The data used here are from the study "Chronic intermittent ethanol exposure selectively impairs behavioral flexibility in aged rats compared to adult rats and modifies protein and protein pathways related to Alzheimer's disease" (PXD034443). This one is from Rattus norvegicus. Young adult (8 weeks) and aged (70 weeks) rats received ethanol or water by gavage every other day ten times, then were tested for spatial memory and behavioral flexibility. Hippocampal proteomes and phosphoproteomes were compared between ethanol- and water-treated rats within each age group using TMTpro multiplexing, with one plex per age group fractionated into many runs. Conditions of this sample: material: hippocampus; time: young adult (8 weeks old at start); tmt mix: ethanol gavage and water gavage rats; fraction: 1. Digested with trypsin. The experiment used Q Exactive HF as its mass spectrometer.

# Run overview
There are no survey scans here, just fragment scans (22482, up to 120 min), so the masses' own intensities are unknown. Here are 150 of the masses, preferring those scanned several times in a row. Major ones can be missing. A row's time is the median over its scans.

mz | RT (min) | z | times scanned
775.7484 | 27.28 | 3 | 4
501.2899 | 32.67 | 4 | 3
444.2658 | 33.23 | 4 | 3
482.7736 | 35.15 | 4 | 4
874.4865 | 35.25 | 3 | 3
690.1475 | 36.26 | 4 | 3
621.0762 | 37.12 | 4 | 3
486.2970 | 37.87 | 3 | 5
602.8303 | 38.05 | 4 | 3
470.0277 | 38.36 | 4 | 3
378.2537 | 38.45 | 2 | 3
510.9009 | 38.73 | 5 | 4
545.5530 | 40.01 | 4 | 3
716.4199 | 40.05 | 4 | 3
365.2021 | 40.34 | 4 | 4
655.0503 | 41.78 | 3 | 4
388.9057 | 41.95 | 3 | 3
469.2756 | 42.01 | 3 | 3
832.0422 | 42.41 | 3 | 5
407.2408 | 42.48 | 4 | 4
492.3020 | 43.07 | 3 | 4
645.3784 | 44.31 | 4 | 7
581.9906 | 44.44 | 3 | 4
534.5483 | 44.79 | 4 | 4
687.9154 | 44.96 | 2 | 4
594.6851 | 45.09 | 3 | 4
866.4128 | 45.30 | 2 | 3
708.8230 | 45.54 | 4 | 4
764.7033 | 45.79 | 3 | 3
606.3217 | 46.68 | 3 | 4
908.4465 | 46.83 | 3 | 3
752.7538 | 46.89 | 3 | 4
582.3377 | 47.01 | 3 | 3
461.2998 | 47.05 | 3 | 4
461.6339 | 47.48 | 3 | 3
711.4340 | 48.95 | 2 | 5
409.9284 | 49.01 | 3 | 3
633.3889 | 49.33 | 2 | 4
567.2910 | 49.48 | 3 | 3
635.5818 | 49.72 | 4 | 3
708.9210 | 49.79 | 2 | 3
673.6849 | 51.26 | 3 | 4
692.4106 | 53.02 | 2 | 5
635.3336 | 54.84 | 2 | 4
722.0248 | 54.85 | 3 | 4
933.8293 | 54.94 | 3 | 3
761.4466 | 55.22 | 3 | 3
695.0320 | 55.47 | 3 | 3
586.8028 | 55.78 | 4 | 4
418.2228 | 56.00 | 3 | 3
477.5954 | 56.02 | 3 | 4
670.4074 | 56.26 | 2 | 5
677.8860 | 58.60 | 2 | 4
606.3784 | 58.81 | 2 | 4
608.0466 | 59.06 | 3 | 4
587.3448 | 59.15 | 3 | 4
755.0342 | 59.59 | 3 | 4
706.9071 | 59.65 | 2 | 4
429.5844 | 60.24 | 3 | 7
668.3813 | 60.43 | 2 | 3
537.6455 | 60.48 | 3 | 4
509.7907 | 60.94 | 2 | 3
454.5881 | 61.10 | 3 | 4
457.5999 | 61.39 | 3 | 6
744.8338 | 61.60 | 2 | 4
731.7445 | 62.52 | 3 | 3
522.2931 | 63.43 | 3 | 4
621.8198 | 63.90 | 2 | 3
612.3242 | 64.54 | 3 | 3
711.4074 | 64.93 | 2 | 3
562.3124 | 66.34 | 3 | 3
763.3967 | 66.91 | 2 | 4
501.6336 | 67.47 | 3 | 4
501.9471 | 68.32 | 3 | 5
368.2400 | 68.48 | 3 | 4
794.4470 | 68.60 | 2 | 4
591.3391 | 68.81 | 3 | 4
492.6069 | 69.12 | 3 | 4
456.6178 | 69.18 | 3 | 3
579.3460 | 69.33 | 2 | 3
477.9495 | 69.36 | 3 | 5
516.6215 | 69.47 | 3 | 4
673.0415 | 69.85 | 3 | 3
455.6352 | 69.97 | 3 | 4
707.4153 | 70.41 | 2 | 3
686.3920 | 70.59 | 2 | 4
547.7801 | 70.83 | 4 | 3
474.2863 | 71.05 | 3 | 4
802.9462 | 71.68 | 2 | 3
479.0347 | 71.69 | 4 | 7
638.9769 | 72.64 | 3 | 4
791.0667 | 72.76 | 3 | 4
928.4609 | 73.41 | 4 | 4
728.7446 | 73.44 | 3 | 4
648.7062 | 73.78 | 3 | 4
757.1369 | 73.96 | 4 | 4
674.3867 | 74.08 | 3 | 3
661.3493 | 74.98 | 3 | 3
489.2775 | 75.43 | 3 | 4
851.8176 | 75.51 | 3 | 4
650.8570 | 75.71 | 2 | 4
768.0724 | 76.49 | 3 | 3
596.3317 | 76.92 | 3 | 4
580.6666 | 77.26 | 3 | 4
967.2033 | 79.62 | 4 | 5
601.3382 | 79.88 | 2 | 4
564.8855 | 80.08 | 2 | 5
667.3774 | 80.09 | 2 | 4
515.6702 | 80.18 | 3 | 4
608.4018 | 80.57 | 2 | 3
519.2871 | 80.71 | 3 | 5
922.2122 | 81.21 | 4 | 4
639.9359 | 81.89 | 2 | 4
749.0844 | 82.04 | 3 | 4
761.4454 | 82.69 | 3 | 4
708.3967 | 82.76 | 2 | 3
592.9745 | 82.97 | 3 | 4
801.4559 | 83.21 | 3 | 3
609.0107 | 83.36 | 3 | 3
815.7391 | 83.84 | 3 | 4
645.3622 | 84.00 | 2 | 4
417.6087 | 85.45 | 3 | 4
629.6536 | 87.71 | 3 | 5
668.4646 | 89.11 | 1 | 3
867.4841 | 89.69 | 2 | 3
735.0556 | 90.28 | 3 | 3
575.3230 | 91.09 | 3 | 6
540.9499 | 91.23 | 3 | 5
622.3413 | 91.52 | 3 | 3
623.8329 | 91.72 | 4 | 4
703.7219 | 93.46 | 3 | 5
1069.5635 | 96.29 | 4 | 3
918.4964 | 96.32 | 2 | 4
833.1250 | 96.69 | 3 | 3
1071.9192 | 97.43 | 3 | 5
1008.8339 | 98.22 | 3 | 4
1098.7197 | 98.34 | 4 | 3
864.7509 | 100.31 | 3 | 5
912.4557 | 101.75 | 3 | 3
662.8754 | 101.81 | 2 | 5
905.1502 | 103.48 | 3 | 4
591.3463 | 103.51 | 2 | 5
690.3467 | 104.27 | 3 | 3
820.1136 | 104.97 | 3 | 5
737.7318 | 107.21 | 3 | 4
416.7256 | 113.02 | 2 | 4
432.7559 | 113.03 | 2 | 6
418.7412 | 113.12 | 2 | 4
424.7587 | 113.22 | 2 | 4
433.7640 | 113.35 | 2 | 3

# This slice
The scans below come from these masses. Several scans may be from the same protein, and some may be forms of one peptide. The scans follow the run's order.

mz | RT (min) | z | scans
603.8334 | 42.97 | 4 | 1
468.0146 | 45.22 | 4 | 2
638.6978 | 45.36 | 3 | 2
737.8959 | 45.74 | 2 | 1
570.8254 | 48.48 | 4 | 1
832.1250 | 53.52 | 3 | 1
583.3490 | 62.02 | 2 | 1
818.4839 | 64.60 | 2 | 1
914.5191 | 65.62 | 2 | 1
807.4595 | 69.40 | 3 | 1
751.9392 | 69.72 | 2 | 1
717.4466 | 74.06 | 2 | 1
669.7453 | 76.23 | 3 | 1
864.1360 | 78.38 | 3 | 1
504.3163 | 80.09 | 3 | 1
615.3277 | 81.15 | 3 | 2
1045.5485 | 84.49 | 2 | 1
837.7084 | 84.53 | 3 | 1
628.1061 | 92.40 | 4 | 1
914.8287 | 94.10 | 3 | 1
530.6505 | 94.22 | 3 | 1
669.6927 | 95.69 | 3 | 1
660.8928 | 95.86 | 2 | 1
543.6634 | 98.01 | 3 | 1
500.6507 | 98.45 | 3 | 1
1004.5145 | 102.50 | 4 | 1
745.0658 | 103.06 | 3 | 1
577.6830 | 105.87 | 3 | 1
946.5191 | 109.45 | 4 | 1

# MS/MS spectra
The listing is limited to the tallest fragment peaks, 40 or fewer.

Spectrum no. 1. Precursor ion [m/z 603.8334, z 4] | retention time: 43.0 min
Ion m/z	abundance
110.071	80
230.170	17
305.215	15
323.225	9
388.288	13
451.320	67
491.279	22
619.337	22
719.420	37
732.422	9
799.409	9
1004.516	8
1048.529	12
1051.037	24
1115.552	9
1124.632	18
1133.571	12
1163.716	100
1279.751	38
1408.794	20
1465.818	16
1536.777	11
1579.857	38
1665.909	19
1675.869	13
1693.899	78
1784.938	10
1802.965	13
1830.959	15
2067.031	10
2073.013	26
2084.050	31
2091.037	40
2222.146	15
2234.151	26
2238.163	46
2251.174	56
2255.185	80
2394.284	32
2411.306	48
Peptide candidates:
1. [TMTpro]-ADQLK[TMTpro]DEGNNHMK[TMTpro] [99%]
From: Small glutamine-rich tetratricopeptide repeat-containing protein beta (Sgtb, Q80W98)
Annotated peaks: H immonium at 110.071, tag ion at 305.215, y1 at 451.320, b2 at 491.279, b3 at 619.337, y3 at 719.420, b4 at 732.422, y7-H2O at 1115.552, y7 at 1133.571, b6 at 1279.751, b7 at 1408.794, b8 at 1465.818, b9 at 1579.857, a10 at 1665.909, b10 at 1693.899, a11 at 1802.965, b11 at 1830.959

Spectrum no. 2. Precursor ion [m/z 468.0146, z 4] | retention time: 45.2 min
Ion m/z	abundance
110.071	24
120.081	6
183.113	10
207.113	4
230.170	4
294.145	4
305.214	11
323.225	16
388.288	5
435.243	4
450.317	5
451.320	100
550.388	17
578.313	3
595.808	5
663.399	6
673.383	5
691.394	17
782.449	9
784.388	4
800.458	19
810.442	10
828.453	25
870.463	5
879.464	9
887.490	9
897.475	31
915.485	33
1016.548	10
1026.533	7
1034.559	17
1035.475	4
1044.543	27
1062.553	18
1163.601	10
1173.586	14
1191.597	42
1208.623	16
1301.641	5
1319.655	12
Peptide candidates:
1. [TMTpro]-ESGLHSFEQVK[TMTpro] [99%]
From: Long-chain-fatty-acid--CoA ligase 6 (Acsl6, P33124)
Annotated peaks: H immonium at 110.071, F immonium at 120.081, tag ion at 305.214, y1 at 451.320, y2 at 550.388, b3 at 578.313, a4 at 663.399, b4-H2O at 673.383, b4 at 691.394, a5 at 800.458, b5-H2O at 810.442, b5 at 828.453, a6 at 887.490, b6-H2O at 897.475, b6 at 915.485, a7 at 1034.559, b7-H2O at 1044.543, b7 at 1062.553, a8 at 1163.601, b8-H2O at 1173.586, b8 at 1191.597, b9-H2O at 1301.641, b9 at 1319.655

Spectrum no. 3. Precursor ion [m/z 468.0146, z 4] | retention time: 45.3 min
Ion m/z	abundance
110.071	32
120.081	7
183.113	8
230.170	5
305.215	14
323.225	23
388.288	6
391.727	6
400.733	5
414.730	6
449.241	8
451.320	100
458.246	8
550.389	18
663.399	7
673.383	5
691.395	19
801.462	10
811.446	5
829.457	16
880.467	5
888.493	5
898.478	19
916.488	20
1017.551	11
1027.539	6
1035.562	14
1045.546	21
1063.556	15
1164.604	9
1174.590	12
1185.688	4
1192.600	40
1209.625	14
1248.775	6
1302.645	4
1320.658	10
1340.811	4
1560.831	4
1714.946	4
The same precursor as scan 2 and at about the same time. Recurring here: that scan's b4, y1 and y2.
Peptide candidates:
1. [TMTpro]-ESGLHSFEQVK[TMTpro] [99%]
From: Long-chain-fatty-acid--CoA ligase 6 (Acsl6, P33124)
Annotated peaks: H immonium at 110.071, F immonium at 120.081, tag ion at 305.215, b5^2+ at 414.730, b6-H2O^2+ at 449.241, y1 at 451.320, b6^2+ at 458.246, y2 at 550.389, a4 at 663.399, b4-H2O at 673.383, b4 at 691.395

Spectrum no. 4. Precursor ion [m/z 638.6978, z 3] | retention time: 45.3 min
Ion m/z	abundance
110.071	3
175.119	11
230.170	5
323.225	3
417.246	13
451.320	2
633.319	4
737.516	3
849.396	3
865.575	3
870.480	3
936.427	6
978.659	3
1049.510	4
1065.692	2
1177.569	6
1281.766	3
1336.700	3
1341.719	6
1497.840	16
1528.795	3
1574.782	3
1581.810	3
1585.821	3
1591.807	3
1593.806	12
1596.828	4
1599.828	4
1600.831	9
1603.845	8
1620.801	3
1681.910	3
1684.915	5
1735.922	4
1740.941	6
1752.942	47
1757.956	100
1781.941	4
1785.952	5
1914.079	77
Peptide candidates:
1. [TMTpro]-K[TMTpro]QLSSETDLER [99%]
From: Wolframin ER transmembrane glycoprotein (Wfs1, E9PT53)
Annotated peaks: y1 at 175.119, y3 at 417.246, y5 at 633.319, b1 at 737.516, y7 at 849.396, b2 at 865.575, b10^2+ at 870.480, y8 at 936.427, b3 at 978.659, y9 at 1049.510, b4 at 1065.692, y10 at 1177.569, b6 at 1281.766, b8 at 1497.840, prec at 1914.079

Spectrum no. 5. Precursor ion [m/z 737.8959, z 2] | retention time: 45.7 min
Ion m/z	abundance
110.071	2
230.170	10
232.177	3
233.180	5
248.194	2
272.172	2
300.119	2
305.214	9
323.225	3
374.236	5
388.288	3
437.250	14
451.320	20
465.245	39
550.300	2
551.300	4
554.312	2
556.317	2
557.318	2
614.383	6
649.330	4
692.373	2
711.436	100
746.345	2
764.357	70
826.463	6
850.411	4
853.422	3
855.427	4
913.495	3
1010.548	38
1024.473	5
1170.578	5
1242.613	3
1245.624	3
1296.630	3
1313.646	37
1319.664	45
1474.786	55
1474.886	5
Peptide candidates:
1. [TMTpro]-C[Carbamidomethyl]PSDPYK[TMTpro] [99%]
From: Glutamate receptor ionotropic, NMDA 2A (Grin2a, Q00959)
Annotated peaks: internal PSD at 300.119, tag ion at 305.214, a1 at 437.250, y1 at 451.320, b1 at 465.245, y2 at 614.383, b3 at 649.330, y3 at 711.436, b4-H2O at 746.345, b4 at 764.357, y4 at 826.463, y5 at 913.495, y6 at 1010.548, b6 at 1024.473, prec at 1474.786

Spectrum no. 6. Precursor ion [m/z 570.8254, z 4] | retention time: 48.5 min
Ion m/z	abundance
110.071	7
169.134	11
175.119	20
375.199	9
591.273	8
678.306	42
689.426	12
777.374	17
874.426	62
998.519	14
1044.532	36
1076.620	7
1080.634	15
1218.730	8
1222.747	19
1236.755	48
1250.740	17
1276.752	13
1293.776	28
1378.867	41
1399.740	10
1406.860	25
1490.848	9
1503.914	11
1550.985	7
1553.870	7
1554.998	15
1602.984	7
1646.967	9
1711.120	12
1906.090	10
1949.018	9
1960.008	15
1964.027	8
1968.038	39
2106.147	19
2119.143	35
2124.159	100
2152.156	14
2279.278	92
Peptide candidates:
1. [TMTpro]-RLDK[TMTpro]DGIPVSSEAER [99%]
From: Endoplasmic reticulum-Golgi intermediate compartment protein (Ergic3, D3ZU83)
Annotated peaks: y1 at 175.119, y3 at 375.199, y5 at 591.273, y6 at 678.306, b3 at 689.426, y7 at 777.374, y8 at 874.426, y10 at 1044.532, b5 at 1236.755, b6-NH3 at 1276.752, b6 at 1293.776, a7 at 1378.867, b7 at 1406.860, b8 at 1503.914, b9 at 1602.984, b12 at 1906.090

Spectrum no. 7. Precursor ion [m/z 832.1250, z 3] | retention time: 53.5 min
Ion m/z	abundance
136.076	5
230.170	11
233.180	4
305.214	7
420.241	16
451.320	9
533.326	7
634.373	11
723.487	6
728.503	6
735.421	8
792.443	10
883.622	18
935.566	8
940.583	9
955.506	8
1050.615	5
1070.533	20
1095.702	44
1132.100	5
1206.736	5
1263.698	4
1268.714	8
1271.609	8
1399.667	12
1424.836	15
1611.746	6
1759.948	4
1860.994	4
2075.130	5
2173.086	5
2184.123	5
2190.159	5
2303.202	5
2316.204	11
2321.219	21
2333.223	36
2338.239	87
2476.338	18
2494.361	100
Peptide candidates:
1. [TMTpro]-DLTTGYDSNQPDK[TMTpro]K[TMTpro] [99%]
From: Phosphoglucomutase 2 (Pgm2, F7FLB2)
Annotated peaks: Y immonium at 136.076, tag ion at 305.214, b1 at 420.241, y1 at 451.320, b2 at 533.326, b3 at 634.373, b4 at 735.421, b5 at 792.443, y2 at 883.622, b6 at 955.506, b7 at 1070.533, y4 at 1095.702, y5-NH3 at 1206.736, b9 at 1271.609, b10 at 1399.667, y7 at 1424.836, b12 at 1611.746, y10 at 1759.948, y11 at 1860.994, y13 at 2075.130, prec at 2494.361

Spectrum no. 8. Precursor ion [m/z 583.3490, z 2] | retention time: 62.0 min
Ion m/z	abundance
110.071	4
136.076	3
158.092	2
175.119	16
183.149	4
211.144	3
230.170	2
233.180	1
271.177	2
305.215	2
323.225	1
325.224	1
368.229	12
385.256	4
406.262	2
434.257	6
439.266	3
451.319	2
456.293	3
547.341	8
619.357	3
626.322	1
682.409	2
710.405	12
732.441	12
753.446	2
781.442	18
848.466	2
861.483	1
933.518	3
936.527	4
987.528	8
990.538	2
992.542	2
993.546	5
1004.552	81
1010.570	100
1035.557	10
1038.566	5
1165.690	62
Peptide candidates:
1. [TMTpro]-EIYAPIR [99%]
From: Inactive hydroxysteroid dehydrogenase-like protein 1 (Hsdl1, Q4V8B7)
Annotated peaks: Y immonium at 136.076, y1-NH3 at 158.092, y1 at 175.119, y2-NH3 at 271.177, tag ion at 305.215, y3-NH3 at 368.229, y3 at 385.256, a1 at 406.262, b1 at 434.257, y4-NH3 at 439.266, y4 at 456.293, b2 at 547.341, y5 at 619.357, a3 at 682.409, b3 at 710.405, y6 at 732.441, a4 at 753.446, b4 at 781.442, prec at 1165.690

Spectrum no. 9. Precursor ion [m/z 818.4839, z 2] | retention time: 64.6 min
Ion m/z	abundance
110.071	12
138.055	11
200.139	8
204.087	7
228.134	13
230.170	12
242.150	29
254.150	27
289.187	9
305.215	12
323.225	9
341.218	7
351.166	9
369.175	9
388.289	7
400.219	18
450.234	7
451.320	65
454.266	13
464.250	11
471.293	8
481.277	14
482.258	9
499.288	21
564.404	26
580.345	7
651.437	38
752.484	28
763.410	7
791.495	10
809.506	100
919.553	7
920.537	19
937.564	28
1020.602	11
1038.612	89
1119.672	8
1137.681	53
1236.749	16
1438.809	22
Peptide candidates:
1. GTIQVVTQGTSLK[TMTpro] [99%]
From: D-3-phosphoglycerate dehydrogenase (Phgdh, O08651)
Annotated peaks: internal QV-CO at 200.139, internal QV at 228.134, internal IQ at 242.150, b3-H2O at 254.150, tag ion at 305.215, internal IQV at 341.218, b4 at 400.219, y1 at 451.320, a5 at 471.293, b5-H2O at 481.277, b5-NH3 at 482.258, b5 at 499.288, y2 at 564.404, b6-H2O at 580.345, y3 at 651.437, y4 at 752.484, y5-H2O at 791.495, y5 at 809.506, y6-H2O at 919.553, y6-NH3 at 920.537, y6 at 937.564, y7-H2O at 1020.602, y7 at 1038.612, y8-H2O at 1119.672, y8 at 1137.681, y9 at 1236.749

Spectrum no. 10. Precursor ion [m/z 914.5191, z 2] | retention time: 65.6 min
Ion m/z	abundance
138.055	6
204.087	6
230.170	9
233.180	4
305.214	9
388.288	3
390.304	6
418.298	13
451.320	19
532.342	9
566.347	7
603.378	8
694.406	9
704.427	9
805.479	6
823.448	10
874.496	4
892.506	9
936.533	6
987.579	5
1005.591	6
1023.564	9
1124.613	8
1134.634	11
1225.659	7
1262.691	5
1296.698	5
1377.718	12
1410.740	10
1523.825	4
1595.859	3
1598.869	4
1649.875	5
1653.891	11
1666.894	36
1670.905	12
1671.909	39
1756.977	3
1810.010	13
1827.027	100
Peptide candidates:
1. [TMTpro]-LNATTSLEQDK[TMTpro] [99%]
From: Wolframin ER transmembrane glycoprotein (Wfs1, E9PT53)
Annotated peaks: tag ion at 305.214, a1 at 390.304, b1 at 418.298, y1 at 451.320, b2 at 532.342, y2 at 566.347, b3 at 603.378, y3 at 694.406, b4 at 704.427, b5 at 805.479, y4 at 823.448, b6-H2O at 874.496, b6 at 892.506, y5 at 936.533, b7-H2O at 987.579, b7 at 1005.591, y6 at 1023.564, y7 at 1124.613, b8 at 1134.634, y8 at 1225.659, b9 at 1262.691, y9 at 1296.698, b10 at 1377.718, y10 at 1410.740

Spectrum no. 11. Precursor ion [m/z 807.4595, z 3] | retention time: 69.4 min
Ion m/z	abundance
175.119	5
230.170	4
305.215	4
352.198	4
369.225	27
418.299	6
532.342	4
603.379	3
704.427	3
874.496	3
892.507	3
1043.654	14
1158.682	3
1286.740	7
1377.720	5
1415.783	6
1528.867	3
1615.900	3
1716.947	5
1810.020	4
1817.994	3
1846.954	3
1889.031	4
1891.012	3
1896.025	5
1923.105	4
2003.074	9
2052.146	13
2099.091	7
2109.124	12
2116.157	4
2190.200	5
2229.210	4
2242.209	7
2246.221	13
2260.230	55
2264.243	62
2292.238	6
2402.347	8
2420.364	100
Relative to scan 10, this peptide measures about 592.33 Da heavier. Shared peaks include scan 10's b1, b2, b3, b4, b6 and b10. Moved by the same mass: that scan's y1 to 1043.654 (y6 here), y2 to 1158.682 (y7 here), y3 to 1286.740 (y8 here), y4 to 1415.783 (y9 here), y5 to 1528.867 (y10 here).
Peptide candidates:
1. [TMTpro]-LNATTSLEQDK[TMTpro]IEPPR [99%]
From: Wolframin ER transmembrane glycoprotein (Wfs1, E9PT53)
Annotated peaks: y1 at 175.119, tag ion at 305.215, y3-NH3 at 352.198, y3 at 369.225, b1 at 418.299, b2 at 532.342, b3 at 603.379, b4 at 704.427, b6-H2O at 874.496, b6 at 892.507, y6 at 1043.654, y7 at 1158.682, y8 at 1286.740, b10 at 1377.720, y9 at 1415.783, y10 at 1528.867, y11 at 1615.900, y12 at 1716.947, b11 at 1810.020, y13 at 1817.994, y14 at 1889.031, b12 at 1923.105, y15 at 2003.074, b13 at 2052.146, b15-NH3 at 2229.210, prec at 2420.364

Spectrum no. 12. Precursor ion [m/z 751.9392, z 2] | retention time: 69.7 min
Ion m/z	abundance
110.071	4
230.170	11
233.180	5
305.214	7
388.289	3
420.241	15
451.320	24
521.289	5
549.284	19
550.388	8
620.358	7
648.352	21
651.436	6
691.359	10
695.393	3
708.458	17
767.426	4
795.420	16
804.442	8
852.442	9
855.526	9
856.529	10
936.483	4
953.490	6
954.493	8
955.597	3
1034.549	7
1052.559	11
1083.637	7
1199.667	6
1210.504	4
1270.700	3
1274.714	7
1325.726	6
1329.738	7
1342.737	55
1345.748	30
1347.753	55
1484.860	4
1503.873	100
Peptide candidates:
1. [TMTpro]-DEVFGTVK[TMTpro] [99%]
From: Twinfilin-1 (Twf1, Q5RJR2)
Annotated peaks: tag ion at 305.214, b1 at 420.241, y1 at 451.320, a2 at 521.289, b2 at 549.284, y2 at 550.388, a3 at 620.358, b3 at 648.352, y3 at 651.436, y4 at 708.458, a4 at 767.426, b4 at 795.420, b5 at 852.442, y5 at 855.526, b6 at 953.490, b7-H2O at 1034.549, b7 at 1052.559, y7 at 1083.637

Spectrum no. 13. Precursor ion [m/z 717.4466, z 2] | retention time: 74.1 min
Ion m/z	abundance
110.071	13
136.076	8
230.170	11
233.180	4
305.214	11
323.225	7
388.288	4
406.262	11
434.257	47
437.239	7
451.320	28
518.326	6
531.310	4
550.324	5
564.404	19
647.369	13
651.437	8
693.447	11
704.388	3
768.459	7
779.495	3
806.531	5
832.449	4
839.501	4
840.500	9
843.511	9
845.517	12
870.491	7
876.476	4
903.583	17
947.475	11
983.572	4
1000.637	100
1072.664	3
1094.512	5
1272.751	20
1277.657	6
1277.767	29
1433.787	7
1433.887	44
Peptide candidates:
1. [TMTpro]-EPPLELK[TMTpro] [99%]
From: Actin-related protein 2/3 complex subunit 2 (Arpc2, P85970)
Annotated peaks: tag ion at 305.214, a1 at 406.262, b1 at 434.257, internal PPLE at 437.239, y1 at 451.320, b2 at 531.310, internal PPLEL at 550.324, y2 at 564.404, y3 at 693.447, y4 at 806.531, b5 at 870.491, y5 at 903.583, b6 at 983.572, y6 at 1000.637, prec at 1433.887

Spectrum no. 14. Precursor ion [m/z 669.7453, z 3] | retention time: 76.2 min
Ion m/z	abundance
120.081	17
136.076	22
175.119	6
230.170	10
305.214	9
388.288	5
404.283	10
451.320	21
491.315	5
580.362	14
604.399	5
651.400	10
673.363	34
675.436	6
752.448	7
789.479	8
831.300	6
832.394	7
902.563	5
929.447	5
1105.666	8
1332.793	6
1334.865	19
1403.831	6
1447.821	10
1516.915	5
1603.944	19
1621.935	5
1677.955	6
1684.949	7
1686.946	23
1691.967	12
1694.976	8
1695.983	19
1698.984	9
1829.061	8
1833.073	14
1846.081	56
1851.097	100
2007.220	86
Peptide candidates:
1. [TMTpro]-VSLANLK[TMTpro]PSLNSR [99%]
From: Large ribosomal subunit protein uL15m (Mrpl15, A6JFJ5)
Annotated peaks: y1 at 175.119, tag ion at 305.214, b1 at 404.283, b2 at 491.315, b3 at 604.399, y6 at 673.363, b4 at 675.436, b5 at 789.479, b6 at 902.563, y7 at 1105.666, y9 at 1332.793, b7 at 1334.865, y10 at 1403.831, y11 at 1516.915, y12 at 1603.944, prec at 2007.220

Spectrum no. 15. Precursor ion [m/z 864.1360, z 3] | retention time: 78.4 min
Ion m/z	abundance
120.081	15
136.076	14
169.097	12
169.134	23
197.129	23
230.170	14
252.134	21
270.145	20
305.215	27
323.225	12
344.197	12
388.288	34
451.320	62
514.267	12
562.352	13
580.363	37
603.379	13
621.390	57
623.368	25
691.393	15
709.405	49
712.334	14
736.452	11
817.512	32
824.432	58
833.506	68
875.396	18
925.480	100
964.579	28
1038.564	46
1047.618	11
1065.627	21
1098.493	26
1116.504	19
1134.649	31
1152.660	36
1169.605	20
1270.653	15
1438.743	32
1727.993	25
Peptide candidates:
1. STK[TMTpro]PVFTSPATMLTDEEK[TMTpro] [99%]
From: Ubiquitin carboxyl-terminal hydrolase 8 (Usp8, D3ZN39)
Annotated peaks: F immonium at 120.081, internal PA at 169.097, internal PV-CO at 169.134, internal PV at 197.129, internal PAT-H2O at 252.134, internal PAT at 270.145, tag ion at 305.215, internal PVF at 344.197, y1 at 451.320, internal PATML at 514.267, y2-H2O at 562.352, y2 at 580.363, b3-H2O at 603.379, b3 at 621.390, y3-H2O at 691.393, y3 at 709.405, b5 at 817.512, y4 at 824.432, y5 at 925.480, b6 at 964.579, y6 at 1038.564, b7-H2O at 1047.618, b7 at 1065.627, b8-H2O at 1134.649, b8 at 1152.660, y7 at 1169.605, y8 at 1270.653, y10 at 1438.743

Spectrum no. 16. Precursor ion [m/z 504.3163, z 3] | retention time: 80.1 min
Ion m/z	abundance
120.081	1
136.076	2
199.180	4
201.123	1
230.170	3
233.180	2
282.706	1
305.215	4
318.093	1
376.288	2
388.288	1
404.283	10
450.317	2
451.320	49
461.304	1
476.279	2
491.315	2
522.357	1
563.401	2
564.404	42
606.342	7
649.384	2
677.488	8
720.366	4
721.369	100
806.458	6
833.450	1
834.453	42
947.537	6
Peptide candidates:
1. [TMTpro]-VSDDIIIK[TMTpro] [99%]
From: Plastin 1 (Pls1, A0A0G2QC04)
Annotated peaks: y2^2+ at 282.706, tag ion at 305.215, internal SDD at 318.093, a1 at 376.288, b1 at 404.283, y1 at 451.320, b2 at 491.315, y2 at 564.404, b3 at 606.342, y3 at 677.488, b4 at 721.369, a5 at 806.458, b5 at 834.453, b6 at 947.537

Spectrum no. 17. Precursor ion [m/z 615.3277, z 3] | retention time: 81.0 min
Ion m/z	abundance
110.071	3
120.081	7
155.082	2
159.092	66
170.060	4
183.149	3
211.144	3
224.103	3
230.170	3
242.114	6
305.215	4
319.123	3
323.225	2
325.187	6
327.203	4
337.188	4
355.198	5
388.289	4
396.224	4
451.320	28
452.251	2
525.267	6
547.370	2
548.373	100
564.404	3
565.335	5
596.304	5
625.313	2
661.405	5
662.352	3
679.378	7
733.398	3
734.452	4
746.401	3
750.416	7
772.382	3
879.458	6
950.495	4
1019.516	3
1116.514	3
Peptide candidates:
1. PGSLPLNAEAC[Carbamidomethyl]WPK[TMTpro] [99%]
From: Hydroxymethylglutaryl-CoA synthase, cytoplasmic (Hmgcs1, P17425)
Annotated peaks: b2 at 155.082, W immonium at 159.092, internal LP-CO at 183.149, internal LP at 211.144, b3-H2O at 224.103, b3 at 242.114, tag ion at 305.215, internal PLN at 325.187, a4 at 327.203, b4-H2O at 337.188, b4 at 355.198, internal PLNA at 396.224, y1 at 451.320, b5 at 452.251, internal PLNAE at 525.267, y2 at 548.373, b6 at 565.335, internal PLNAEA at 596.304, b7-NH3 at 662.352, b7 at 679.378, y3 at 734.452, b8 at 750.416, b9 at 879.458, b10 at 950.495

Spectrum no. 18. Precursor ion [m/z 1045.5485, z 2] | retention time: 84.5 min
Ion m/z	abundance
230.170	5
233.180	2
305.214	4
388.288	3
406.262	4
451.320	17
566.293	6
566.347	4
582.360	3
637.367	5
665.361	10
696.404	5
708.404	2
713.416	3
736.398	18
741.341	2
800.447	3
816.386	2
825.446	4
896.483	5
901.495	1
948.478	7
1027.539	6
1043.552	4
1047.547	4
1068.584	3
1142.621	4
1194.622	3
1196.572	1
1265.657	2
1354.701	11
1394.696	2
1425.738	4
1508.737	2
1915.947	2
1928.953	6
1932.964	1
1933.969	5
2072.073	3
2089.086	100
Peptide candidates:
1. [TMTpro]-TC[Carbamidomethyl]VAPDVFAENMK[TMTpro] [99%]
From: Hydroxymethylglutaryl-CoA synthase, cytoplasmic (Hmgcs1, P17425)
Annotated peaks: tag ion at 305.214, b1 at 406.262, y1 at 451.320, b2 at 566.293, y2 at 582.360, a3 at 637.367, b3 at 665.361, y3 at 696.404, a4 at 708.404, b4 at 736.398, y4 at 825.446, y5 at 896.483, b6 at 948.478, y6 at 1043.552, b7 at 1047.547, y7 at 1142.621, b8 at 1194.622, b9 at 1265.657, y9 at 1354.701, b10 at 1394.696, y10 at 1425.738, b11 at 1508.737

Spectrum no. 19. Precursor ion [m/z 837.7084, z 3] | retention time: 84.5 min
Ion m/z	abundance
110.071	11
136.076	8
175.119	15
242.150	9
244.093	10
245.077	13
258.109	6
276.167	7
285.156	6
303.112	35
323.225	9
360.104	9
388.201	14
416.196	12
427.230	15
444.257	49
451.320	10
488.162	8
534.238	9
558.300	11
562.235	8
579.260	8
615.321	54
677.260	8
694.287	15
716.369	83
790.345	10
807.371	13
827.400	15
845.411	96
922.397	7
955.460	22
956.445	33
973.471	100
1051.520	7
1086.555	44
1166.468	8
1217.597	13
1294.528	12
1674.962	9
Peptide candidates:
1. MGNLYDIDEDQMLQETGNPATR [99%]
From: Glutamate receptor ionotropic, NMDA 2A (Grin2a, Q00959)
Annotated peaks: Y immonium at 136.076, y1 at 175.119, internal LQ at 242.150, internal DQ at 244.093, internal DE at 245.077, internal QE at 258.109, y2 at 276.167, internal GNL at 285.156, b3 at 303.112, internal DED at 360.104, a4 at 388.201, b4 at 416.196, y4-NH3 at 427.230, y4 at 444.257, internal DEDQ at 488.162, y5 at 558.300, b5-NH3 at 562.235, b5 at 579.260, y6 at 615.321, b6-NH3 at 677.260, b6 at 694.287, y7 at 716.369, b7-NH3 at 790.345, b7 at 807.371, y8-H2O at 827.400, y8 at 845.411, b8 at 922.397, y9-H2O at 955.460, y9-NH3 at 956.445, y9 at 973.471, y10 at 1086.555, b10 at 1166.468, y11 at 1217.597, b11 at 1294.528

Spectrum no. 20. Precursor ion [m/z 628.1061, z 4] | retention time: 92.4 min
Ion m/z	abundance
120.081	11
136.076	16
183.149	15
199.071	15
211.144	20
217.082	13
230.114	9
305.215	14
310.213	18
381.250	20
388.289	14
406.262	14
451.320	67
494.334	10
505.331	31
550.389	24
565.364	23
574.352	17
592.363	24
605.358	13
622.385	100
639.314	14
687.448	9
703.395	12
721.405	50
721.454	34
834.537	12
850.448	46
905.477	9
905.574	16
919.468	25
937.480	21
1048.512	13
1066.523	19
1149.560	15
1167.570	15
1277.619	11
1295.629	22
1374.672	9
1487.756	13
Peptide candidates:
1. [TMTpro]-TVSEESETQPLVALVGNK[TMTpro] [99%]
From: Ras-related protein Rab-28 (Rab28, P51158)
Annotated peaks: internal PL-CO at 183.149, internal SE-H2O at 199.071, internal PL at 211.144, internal SE at 217.082, internal TQ at 230.114, tag ion at 305.215, internal PLV at 310.213, internal PLVA at 381.250, b1 at 406.262, y1 at 451.320, internal PLVAL at 494.334, b2 at 505.331, y2 at 565.364, b3-H2O at 574.352, b3 at 592.363, y3-NH3 at 605.358, y3 at 622.385, b4-H2O at 703.395, b4 at 721.405, y4 at 721.454, y5 at 834.537, b5 at 850.448, y6 at 905.574, b6-H2O at 919.468, b6 at 937.480, b7-H2O at 1048.512, b7 at 1066.523, b8-H2O at 1149.560, b8 at 1167.570, b9-H2O at 1277.619, b9 at 1295.629, b10-H2O at 1374.672, b11-H2O at 1487.756

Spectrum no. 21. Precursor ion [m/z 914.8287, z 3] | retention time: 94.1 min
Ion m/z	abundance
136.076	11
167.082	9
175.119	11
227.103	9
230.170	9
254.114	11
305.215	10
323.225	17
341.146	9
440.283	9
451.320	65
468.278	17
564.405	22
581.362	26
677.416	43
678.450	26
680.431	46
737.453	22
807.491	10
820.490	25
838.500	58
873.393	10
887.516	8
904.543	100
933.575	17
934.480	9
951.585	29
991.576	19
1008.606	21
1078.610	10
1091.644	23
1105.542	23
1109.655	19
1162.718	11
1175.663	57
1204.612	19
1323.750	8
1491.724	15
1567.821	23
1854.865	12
Peptide candidates:
1. [TMTpro]-YLVGTLGTVDEDPSSPENLK[TMTpro] [99%]
From: Testis expressed gene 10 (Predicted) (Tex10, A6KJF4)
Annotated peaks: Y immonium at 136.076, internal PE at 227.103, tag ion at 305.215, internal PEN at 341.146, a1 at 440.283, y1 at 451.320, b1 at 468.278, y2 at 564.405, b2 at 581.362, y3 at 678.450, b3 at 680.431, b4 at 737.453, y4 at 807.491, b5-H2O at 820.490, b5 at 838.500, y5-NH3 at 887.516, y5 at 904.543, b6-H2O at 933.575, b6 at 951.585, y6 at 991.576, b7 at 1008.606, y7 at 1078.610, b8-H2O at 1091.644, b8 at 1109.655, y8 at 1175.663, b10 at 1323.750, b12 at 1567.821

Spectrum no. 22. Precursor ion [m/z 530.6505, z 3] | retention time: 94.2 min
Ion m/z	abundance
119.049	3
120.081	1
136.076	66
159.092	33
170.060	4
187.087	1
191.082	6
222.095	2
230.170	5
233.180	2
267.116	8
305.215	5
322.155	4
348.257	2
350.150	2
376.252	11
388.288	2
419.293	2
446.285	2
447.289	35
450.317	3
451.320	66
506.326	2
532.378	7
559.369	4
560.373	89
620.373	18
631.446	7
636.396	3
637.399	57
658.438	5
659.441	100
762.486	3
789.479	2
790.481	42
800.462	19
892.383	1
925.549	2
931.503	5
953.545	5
Peptide candidates:
1. [TMTpro]-AALVMYWK[TMTpro] [99%]
From: Wolframin ER transmembrane glycoprotein (Wfs1, E9PT53)
Annotated peaks: Y immonium at 136.076, W immonium at 159.092, tag ion at 305.215, internal YW-CO at 322.155, a1 at 348.257, internal YW at 350.150, b1 at 376.252, a2 at 419.293, b2 at 447.289, y1 at 451.320, a3 at 532.378, b3 at 560.373, y2-NH3 at 620.373, a4 at 631.446, y2 at 637.399, b4 at 659.441, a5 at 762.486, b5 at 790.481, y3 at 800.462, a6 at 925.549, y4 at 931.503, b6 at 953.545

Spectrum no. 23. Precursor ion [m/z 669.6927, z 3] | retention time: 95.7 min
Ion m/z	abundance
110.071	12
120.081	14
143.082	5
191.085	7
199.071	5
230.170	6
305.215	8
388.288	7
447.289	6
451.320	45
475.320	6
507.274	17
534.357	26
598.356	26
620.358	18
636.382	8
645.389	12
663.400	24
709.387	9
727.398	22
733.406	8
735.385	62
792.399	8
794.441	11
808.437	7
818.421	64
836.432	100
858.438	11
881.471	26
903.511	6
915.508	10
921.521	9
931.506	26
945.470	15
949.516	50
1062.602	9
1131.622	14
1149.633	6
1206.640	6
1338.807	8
Peptide candidates:
1. [TMTpro]-SDLDTLLSMEM[Oxidation]K[TMTpro] [99%]
From: Engulfment and cell motility 2 (Elmo2, A0A8I6G6K9)
Annotated peaks: tag ion at 305.215, y1 at 451.320, b2 at 507.274, y2-CH4SO at 534.357, y2 at 598.356, b3 at 620.358, y3-CH4SO at 663.400, y3-H2O at 709.387, y3 at 727.398, b4 at 735.385, y4-CH4SO at 794.441, a5 at 808.437, b5-H2O at 818.421, b5 at 836.432, y4 at 858.438, y5-CH4SO at 881.471, a6 at 921.521, b6-H2O at 931.506, y5 at 945.470, b6 at 949.516, b7 at 1062.602, b8-H2O at 1131.622, b8 at 1149.633

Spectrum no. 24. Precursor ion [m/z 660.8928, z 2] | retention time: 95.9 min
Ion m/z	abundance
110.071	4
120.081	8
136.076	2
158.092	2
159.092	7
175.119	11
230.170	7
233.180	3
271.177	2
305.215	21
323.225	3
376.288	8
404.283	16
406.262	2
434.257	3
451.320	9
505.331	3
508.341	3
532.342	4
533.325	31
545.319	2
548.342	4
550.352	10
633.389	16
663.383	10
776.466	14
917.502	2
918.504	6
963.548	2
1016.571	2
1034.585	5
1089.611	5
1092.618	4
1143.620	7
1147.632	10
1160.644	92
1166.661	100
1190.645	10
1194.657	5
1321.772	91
Peptide candidates:
1. [TMTpro]-VQMLWALR [99%]
From: D-2-hydroxyglutarate dehydrogenase, mitochondrial (D2hgdh, P84850)
Annotated peaks: y1-NH3 at 158.092, W immonium at 159.092, y1 at 175.119, y2-NH3 at 271.177, tag ion at 305.215, a1 at 376.288, b1 at 404.283, b2 at 532.342, y4 at 545.319, b3 at 663.383, b4 at 776.466, y7 at 917.502

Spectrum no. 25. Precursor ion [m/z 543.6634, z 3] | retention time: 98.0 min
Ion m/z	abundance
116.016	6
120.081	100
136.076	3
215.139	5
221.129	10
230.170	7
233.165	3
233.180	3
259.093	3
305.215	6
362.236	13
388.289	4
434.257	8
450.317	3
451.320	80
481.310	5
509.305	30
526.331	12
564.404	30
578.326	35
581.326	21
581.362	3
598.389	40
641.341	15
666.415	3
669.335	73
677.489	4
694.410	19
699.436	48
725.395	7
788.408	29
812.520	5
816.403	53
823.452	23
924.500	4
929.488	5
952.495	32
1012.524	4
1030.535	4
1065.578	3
Peptide candidates:
1. [TMTpro]-EFLEEIIK[TMTpro] [50%]
2. [TMTpro]-EFLEELLK[TMTpro] [50%]
Mass alone cannot separate the I and L versions.
From: Ubiquitin-protein ligase E3B (Ube3b, A6J202)
Annotated peaks (first sequence): F immonium at 120.081, internal EE at 259.093, tag ion at 305.215, b1 at 434.257, y1 at 451.320, y2 at 564.404, b2 at 581.326, a3 at 666.415, y3 at 677.489, b3 at 694.410, b4 at 823.452, a5 at 924.500, b5 at 952.495, b6 at 1065.578
Probable second peptide in the scan: [TMTpro]-GFC[Carbamidomethyl]FITFK[TMTpro], charge 3, m/z 543.31; its peaks: b2 at 509.305, y2 at 598.389, b3 at 669.335, y3 at 699.436, y4 at 812.520, b4 at 816.403, b5 at 929.488, b6 at 1030.535

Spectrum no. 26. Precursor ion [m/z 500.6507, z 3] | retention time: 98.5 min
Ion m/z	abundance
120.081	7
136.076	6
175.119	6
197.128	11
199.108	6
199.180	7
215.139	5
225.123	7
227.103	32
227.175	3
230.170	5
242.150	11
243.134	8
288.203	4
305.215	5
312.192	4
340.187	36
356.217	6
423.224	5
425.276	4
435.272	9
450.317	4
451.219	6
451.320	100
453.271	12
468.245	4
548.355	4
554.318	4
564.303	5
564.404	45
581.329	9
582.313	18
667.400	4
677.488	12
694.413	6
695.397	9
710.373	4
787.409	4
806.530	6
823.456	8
Peptide candidates:
1. IQPEILELIK[TMTpro] [99%]
From: Engulfment and cell motility 2 (Elmo2, A0A8I6G6K9)
Annotated peaks: internal PE-CO at 199.108, internal IL-CO at 199.180, internal EI-CO at 215.139, b2-NH3 at 225.123, internal PE at 227.103, internal IL at 227.175, b2 at 242.150, internal EI at 243.134, tag ion at 305.215, internal PEI at 340.187, internal EIL at 356.217, b4-NH3 at 451.219, y1 at 451.320, internal PEIL at 453.271, b4 at 468.245, b5-NH3 at 564.303, y2 at 564.404, b5 at 581.329, internal PEILE at 582.313, y3 at 677.488, b6 at 694.413, internal PEILEL at 695.397, y4 at 806.530, b7 at 823.456

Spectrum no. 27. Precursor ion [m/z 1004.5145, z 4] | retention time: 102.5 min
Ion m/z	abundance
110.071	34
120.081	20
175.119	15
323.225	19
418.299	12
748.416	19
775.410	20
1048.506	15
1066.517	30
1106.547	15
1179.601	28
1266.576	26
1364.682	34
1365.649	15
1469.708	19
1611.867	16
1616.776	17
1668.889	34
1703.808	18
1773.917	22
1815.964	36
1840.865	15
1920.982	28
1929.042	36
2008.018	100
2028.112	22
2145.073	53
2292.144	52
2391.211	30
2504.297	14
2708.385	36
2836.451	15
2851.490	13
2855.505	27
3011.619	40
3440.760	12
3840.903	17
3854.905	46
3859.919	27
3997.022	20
Peptide candidates: no reliable match

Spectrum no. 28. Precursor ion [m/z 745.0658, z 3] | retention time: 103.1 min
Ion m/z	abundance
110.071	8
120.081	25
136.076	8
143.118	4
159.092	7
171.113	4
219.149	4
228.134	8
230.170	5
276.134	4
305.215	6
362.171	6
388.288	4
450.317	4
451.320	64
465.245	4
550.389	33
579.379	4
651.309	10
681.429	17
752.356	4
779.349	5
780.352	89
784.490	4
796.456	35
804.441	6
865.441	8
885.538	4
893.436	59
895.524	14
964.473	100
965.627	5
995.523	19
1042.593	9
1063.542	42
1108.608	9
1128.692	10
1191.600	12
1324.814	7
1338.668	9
Peptide candidates:
1. [TMTpro]-C[Carbamidomethyl]GEEIAVQFVDMVK[TMTpro] [99%]
From: D-3-phosphoglycerate dehydrogenase (Phgdh, O08651)
Annotated peaks: F immonium at 120.081, internal AV-CO at 143.118, internal AV at 171.113, internal VQ at 228.134, internal QF at 276.134, tag ion at 305.215, internal FVD at 362.171, y1 at 451.320, b1 at 465.245, y2 at 550.389, b3 at 651.309, y3 at 681.429, a4 at 752.356, b4 at 780.352, y4 at 796.456, a5 at 865.441, b5 at 893.436, y5 at 895.524, b6 at 964.473, y6 at 1042.593, b7 at 1063.542, b8 at 1191.600, b9 at 1338.668

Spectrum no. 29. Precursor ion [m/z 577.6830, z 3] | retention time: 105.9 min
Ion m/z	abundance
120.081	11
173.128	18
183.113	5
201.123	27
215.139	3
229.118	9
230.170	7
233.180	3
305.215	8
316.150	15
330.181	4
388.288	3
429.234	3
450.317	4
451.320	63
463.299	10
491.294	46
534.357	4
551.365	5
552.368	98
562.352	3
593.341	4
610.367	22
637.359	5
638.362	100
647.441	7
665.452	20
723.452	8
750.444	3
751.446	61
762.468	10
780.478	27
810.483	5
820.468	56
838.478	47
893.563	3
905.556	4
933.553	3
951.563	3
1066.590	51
Peptide candidates:
1. [TMTpro]-WFLSLDLTK[TMTpro] [99%]
From: Wolframin ER transmembrane glycoprotein (Wfs1, E9PT53)
Annotated peaks: F immonium at 120.081, internal LS-CO at 173.128, internal LS-H2O at 183.113, internal LS at 201.123, internal LT at 215.139, internal LD at 229.118, tag ion at 305.215, internal SLD at 316.150, internal LSLD at 429.234, y1 at 451.320, a1 at 463.299, b1 at 491.294, y2-H2O at 534.357, y2 at 552.368, a2 at 610.367, b2 at 638.362, y3-H2O at 647.441, y3 at 665.452, a3 at 723.452, b3 at 751.446, y4-H2O at 762.468, y4 at 780.478, a4 at 810.483, b4-H2O at 820.468, b4 at 838.478, y5 at 893.563, b5-H2O at 933.553, b5 at 951.563, b6 at 1066.590

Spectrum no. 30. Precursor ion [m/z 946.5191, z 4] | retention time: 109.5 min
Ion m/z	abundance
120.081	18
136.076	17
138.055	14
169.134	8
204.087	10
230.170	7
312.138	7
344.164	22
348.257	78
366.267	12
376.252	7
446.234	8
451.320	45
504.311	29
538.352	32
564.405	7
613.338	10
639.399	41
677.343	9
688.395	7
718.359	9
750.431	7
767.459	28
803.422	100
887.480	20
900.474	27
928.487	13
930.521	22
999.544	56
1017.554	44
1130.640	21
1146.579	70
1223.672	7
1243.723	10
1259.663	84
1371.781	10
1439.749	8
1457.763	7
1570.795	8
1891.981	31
Peptide candidates:
1. [TMTpro]-AQPSDPVM[Oxidation]LPTMIGLLAEAGVQLLSYQTSK[TMTpro] [99%]
From: D-3-phosphoglycerate dehydrogenase (Phgdh, O08651)
Annotated peaks: Y immonium at 136.076, internal PVM[Oxidation] at 344.164, a1 at 348.257, b1 at 376.252, y1 at 451.320, b2 at 504.311, y2 at 538.352, internal PTMIGL at 613.338, y3 at 639.399, b4 at 688.395, y4-NH3 at 750.431, y4 at 767.459, b5 at 803.422, b6 at 900.474, y5 at 930.521, b7 at 999.544, y6 at 1017.554, y7 at 1130.640, b8 at 1146.579, y8 at 1243.723, b9 at 1259.663, y9 at 1371.781, b11-H2O at 1439.749, b11 at 1457.763, b12-H2O at 1570.795

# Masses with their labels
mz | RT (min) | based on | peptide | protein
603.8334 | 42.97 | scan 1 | [TMTpro]-ADQLK[TMTpro]DEGNNHMK[TMTpro] | Sgtb
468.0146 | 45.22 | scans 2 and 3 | [TMTpro]-ESGLHSFEQVK[TMTpro] | Acsl6
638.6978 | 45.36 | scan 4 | [TMTpro]-K[TMTpro]QLSSETDLER | Wfs1
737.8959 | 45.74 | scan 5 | [TMTpro]-C[Carbamidomethyl]PSDPYK[TMTpro] | Grin2a
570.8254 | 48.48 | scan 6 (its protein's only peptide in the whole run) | [TMTpro]-RLDK[TMTpro]DGIPVSSEAER | Ergic3 (rests on one peptide)
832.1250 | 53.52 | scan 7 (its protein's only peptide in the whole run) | [TMTpro]-DLTTGYDSNQPDK[TMTpro]K[TMTpro] | Pgm2 (rests on one peptide)
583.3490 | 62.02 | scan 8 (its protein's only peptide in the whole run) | [TMTpro]-EIYAPIR | Hsdl1 (rests on one peptide)
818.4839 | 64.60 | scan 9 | GTIQVVTQGTSLK[TMTpro] | Phgdh
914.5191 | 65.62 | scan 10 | [TMTpro]-LNATTSLEQDK[TMTpro] | Wfs1
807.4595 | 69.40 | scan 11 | [TMTpro]-LNATTSLEQDK[TMTpro]IEPPR | Wfs1
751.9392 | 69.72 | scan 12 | [TMTpro]-DEVFGTVK[TMTpro] | Twf1
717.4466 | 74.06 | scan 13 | [TMTpro]-EPPLELK[TMTpro] | Arpc2
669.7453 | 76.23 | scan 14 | [TMTpro]-VSLANLK[TMTpro]PSLNSR | Mrpl15
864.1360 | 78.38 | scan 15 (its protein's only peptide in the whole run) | STK[TMTpro]PVFTSPATMLTDEEK[TMTpro] | Usp8 (rests on one peptide)
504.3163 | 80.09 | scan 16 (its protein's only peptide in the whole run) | [TMTpro]-VSDDIIIK[TMTpro] | Pls1 (rests on one peptide)
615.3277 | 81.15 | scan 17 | PGSLPLNAEAC[Carbamidomethyl]WPK[TMTpro] | Hmgcs1
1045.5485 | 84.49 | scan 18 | [TMTpro]-TC[Carbamidomethyl]VAPDVFAENMK[TMTpro] | Hmgcs1
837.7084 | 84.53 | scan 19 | MGNLYDIDEDQMLQETGNPATR | Grin2a
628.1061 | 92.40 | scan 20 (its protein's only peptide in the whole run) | [TMTpro]-TVSEESETQPLVALVGNK[TMTpro] | Rab28 (rests on one peptide)
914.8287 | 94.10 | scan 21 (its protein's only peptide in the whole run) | [TMTpro]-YLVGTLGTVDEDPSSPENLK[TMTpro] | Tex10 (rests on one peptide)
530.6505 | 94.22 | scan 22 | [TMTpro]-AALVMYWK[TMTpro] | Wfs1
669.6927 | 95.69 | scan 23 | [TMTpro]-SDLDTLLSMEM[Oxidation]K[TMTpro] | Elmo2
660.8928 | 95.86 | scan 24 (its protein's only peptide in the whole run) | [TMTpro]-VQMLWALR | D2hgdh (rests on one peptide)
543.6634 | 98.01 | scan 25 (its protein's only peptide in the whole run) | [TMTpro]-EFLEEIIK[TMTpro] (I or L uncertain) | Ube3b (rests on one peptide)
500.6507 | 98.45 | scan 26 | IQPEILELIK[TMTpro] | Elmo2
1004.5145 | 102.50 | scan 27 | unassigned | -
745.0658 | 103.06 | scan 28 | [TMTpro]-C[Carbamidomethyl]GEEIAVQFVDMVK[TMTpro] | Phgdh
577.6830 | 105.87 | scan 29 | [TMTpro]-WFLSLDLTK[TMTpro] | Wfs1
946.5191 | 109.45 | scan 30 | [TMTpro]-AQPSDPVM[Oxidation]LPTMIGLLAEAGVQLLSYQTSK[TMTpro] | Phgdh

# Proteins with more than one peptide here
- Scans 4, 10, 11, 22 and 29: 5 peptides of Wolframin ER transmembrane glycoprotein (Wfs1, E9PT53). These scans cover residues 80-95, 218-228, 233-240 and 643-651 of its 943 residues.
- Scans 5 and 19: 2 peptides of Glutamate receptor ionotropic, NMDA 2A (Grin2a, Q00959). These scans cover residues 1242-1263 and 1382-1388 of its 1464 residues.
- Scans 9, 28 and 30: 3 peptides of D-3-phosphoglycerate dehydrogenase (Phgdh, O08651). These scans cover residues 295-308, 352-364 and 470-499 of its 533 residues.
- Scans 17 and 18: 2 peptides of Hydroxymethylglutaryl-CoA synthase, cytoplasmic (Hmgcs1, P17425). These scans cover residues 2-15 and 416-428 of its 520 residues.
- Scans 23 and 26: 2 peptides of Engulfment and cell motility 2 (Elmo2, A0A8I6G6K9). These scans cover residues 547-556 and 691-702 of its 734 residues.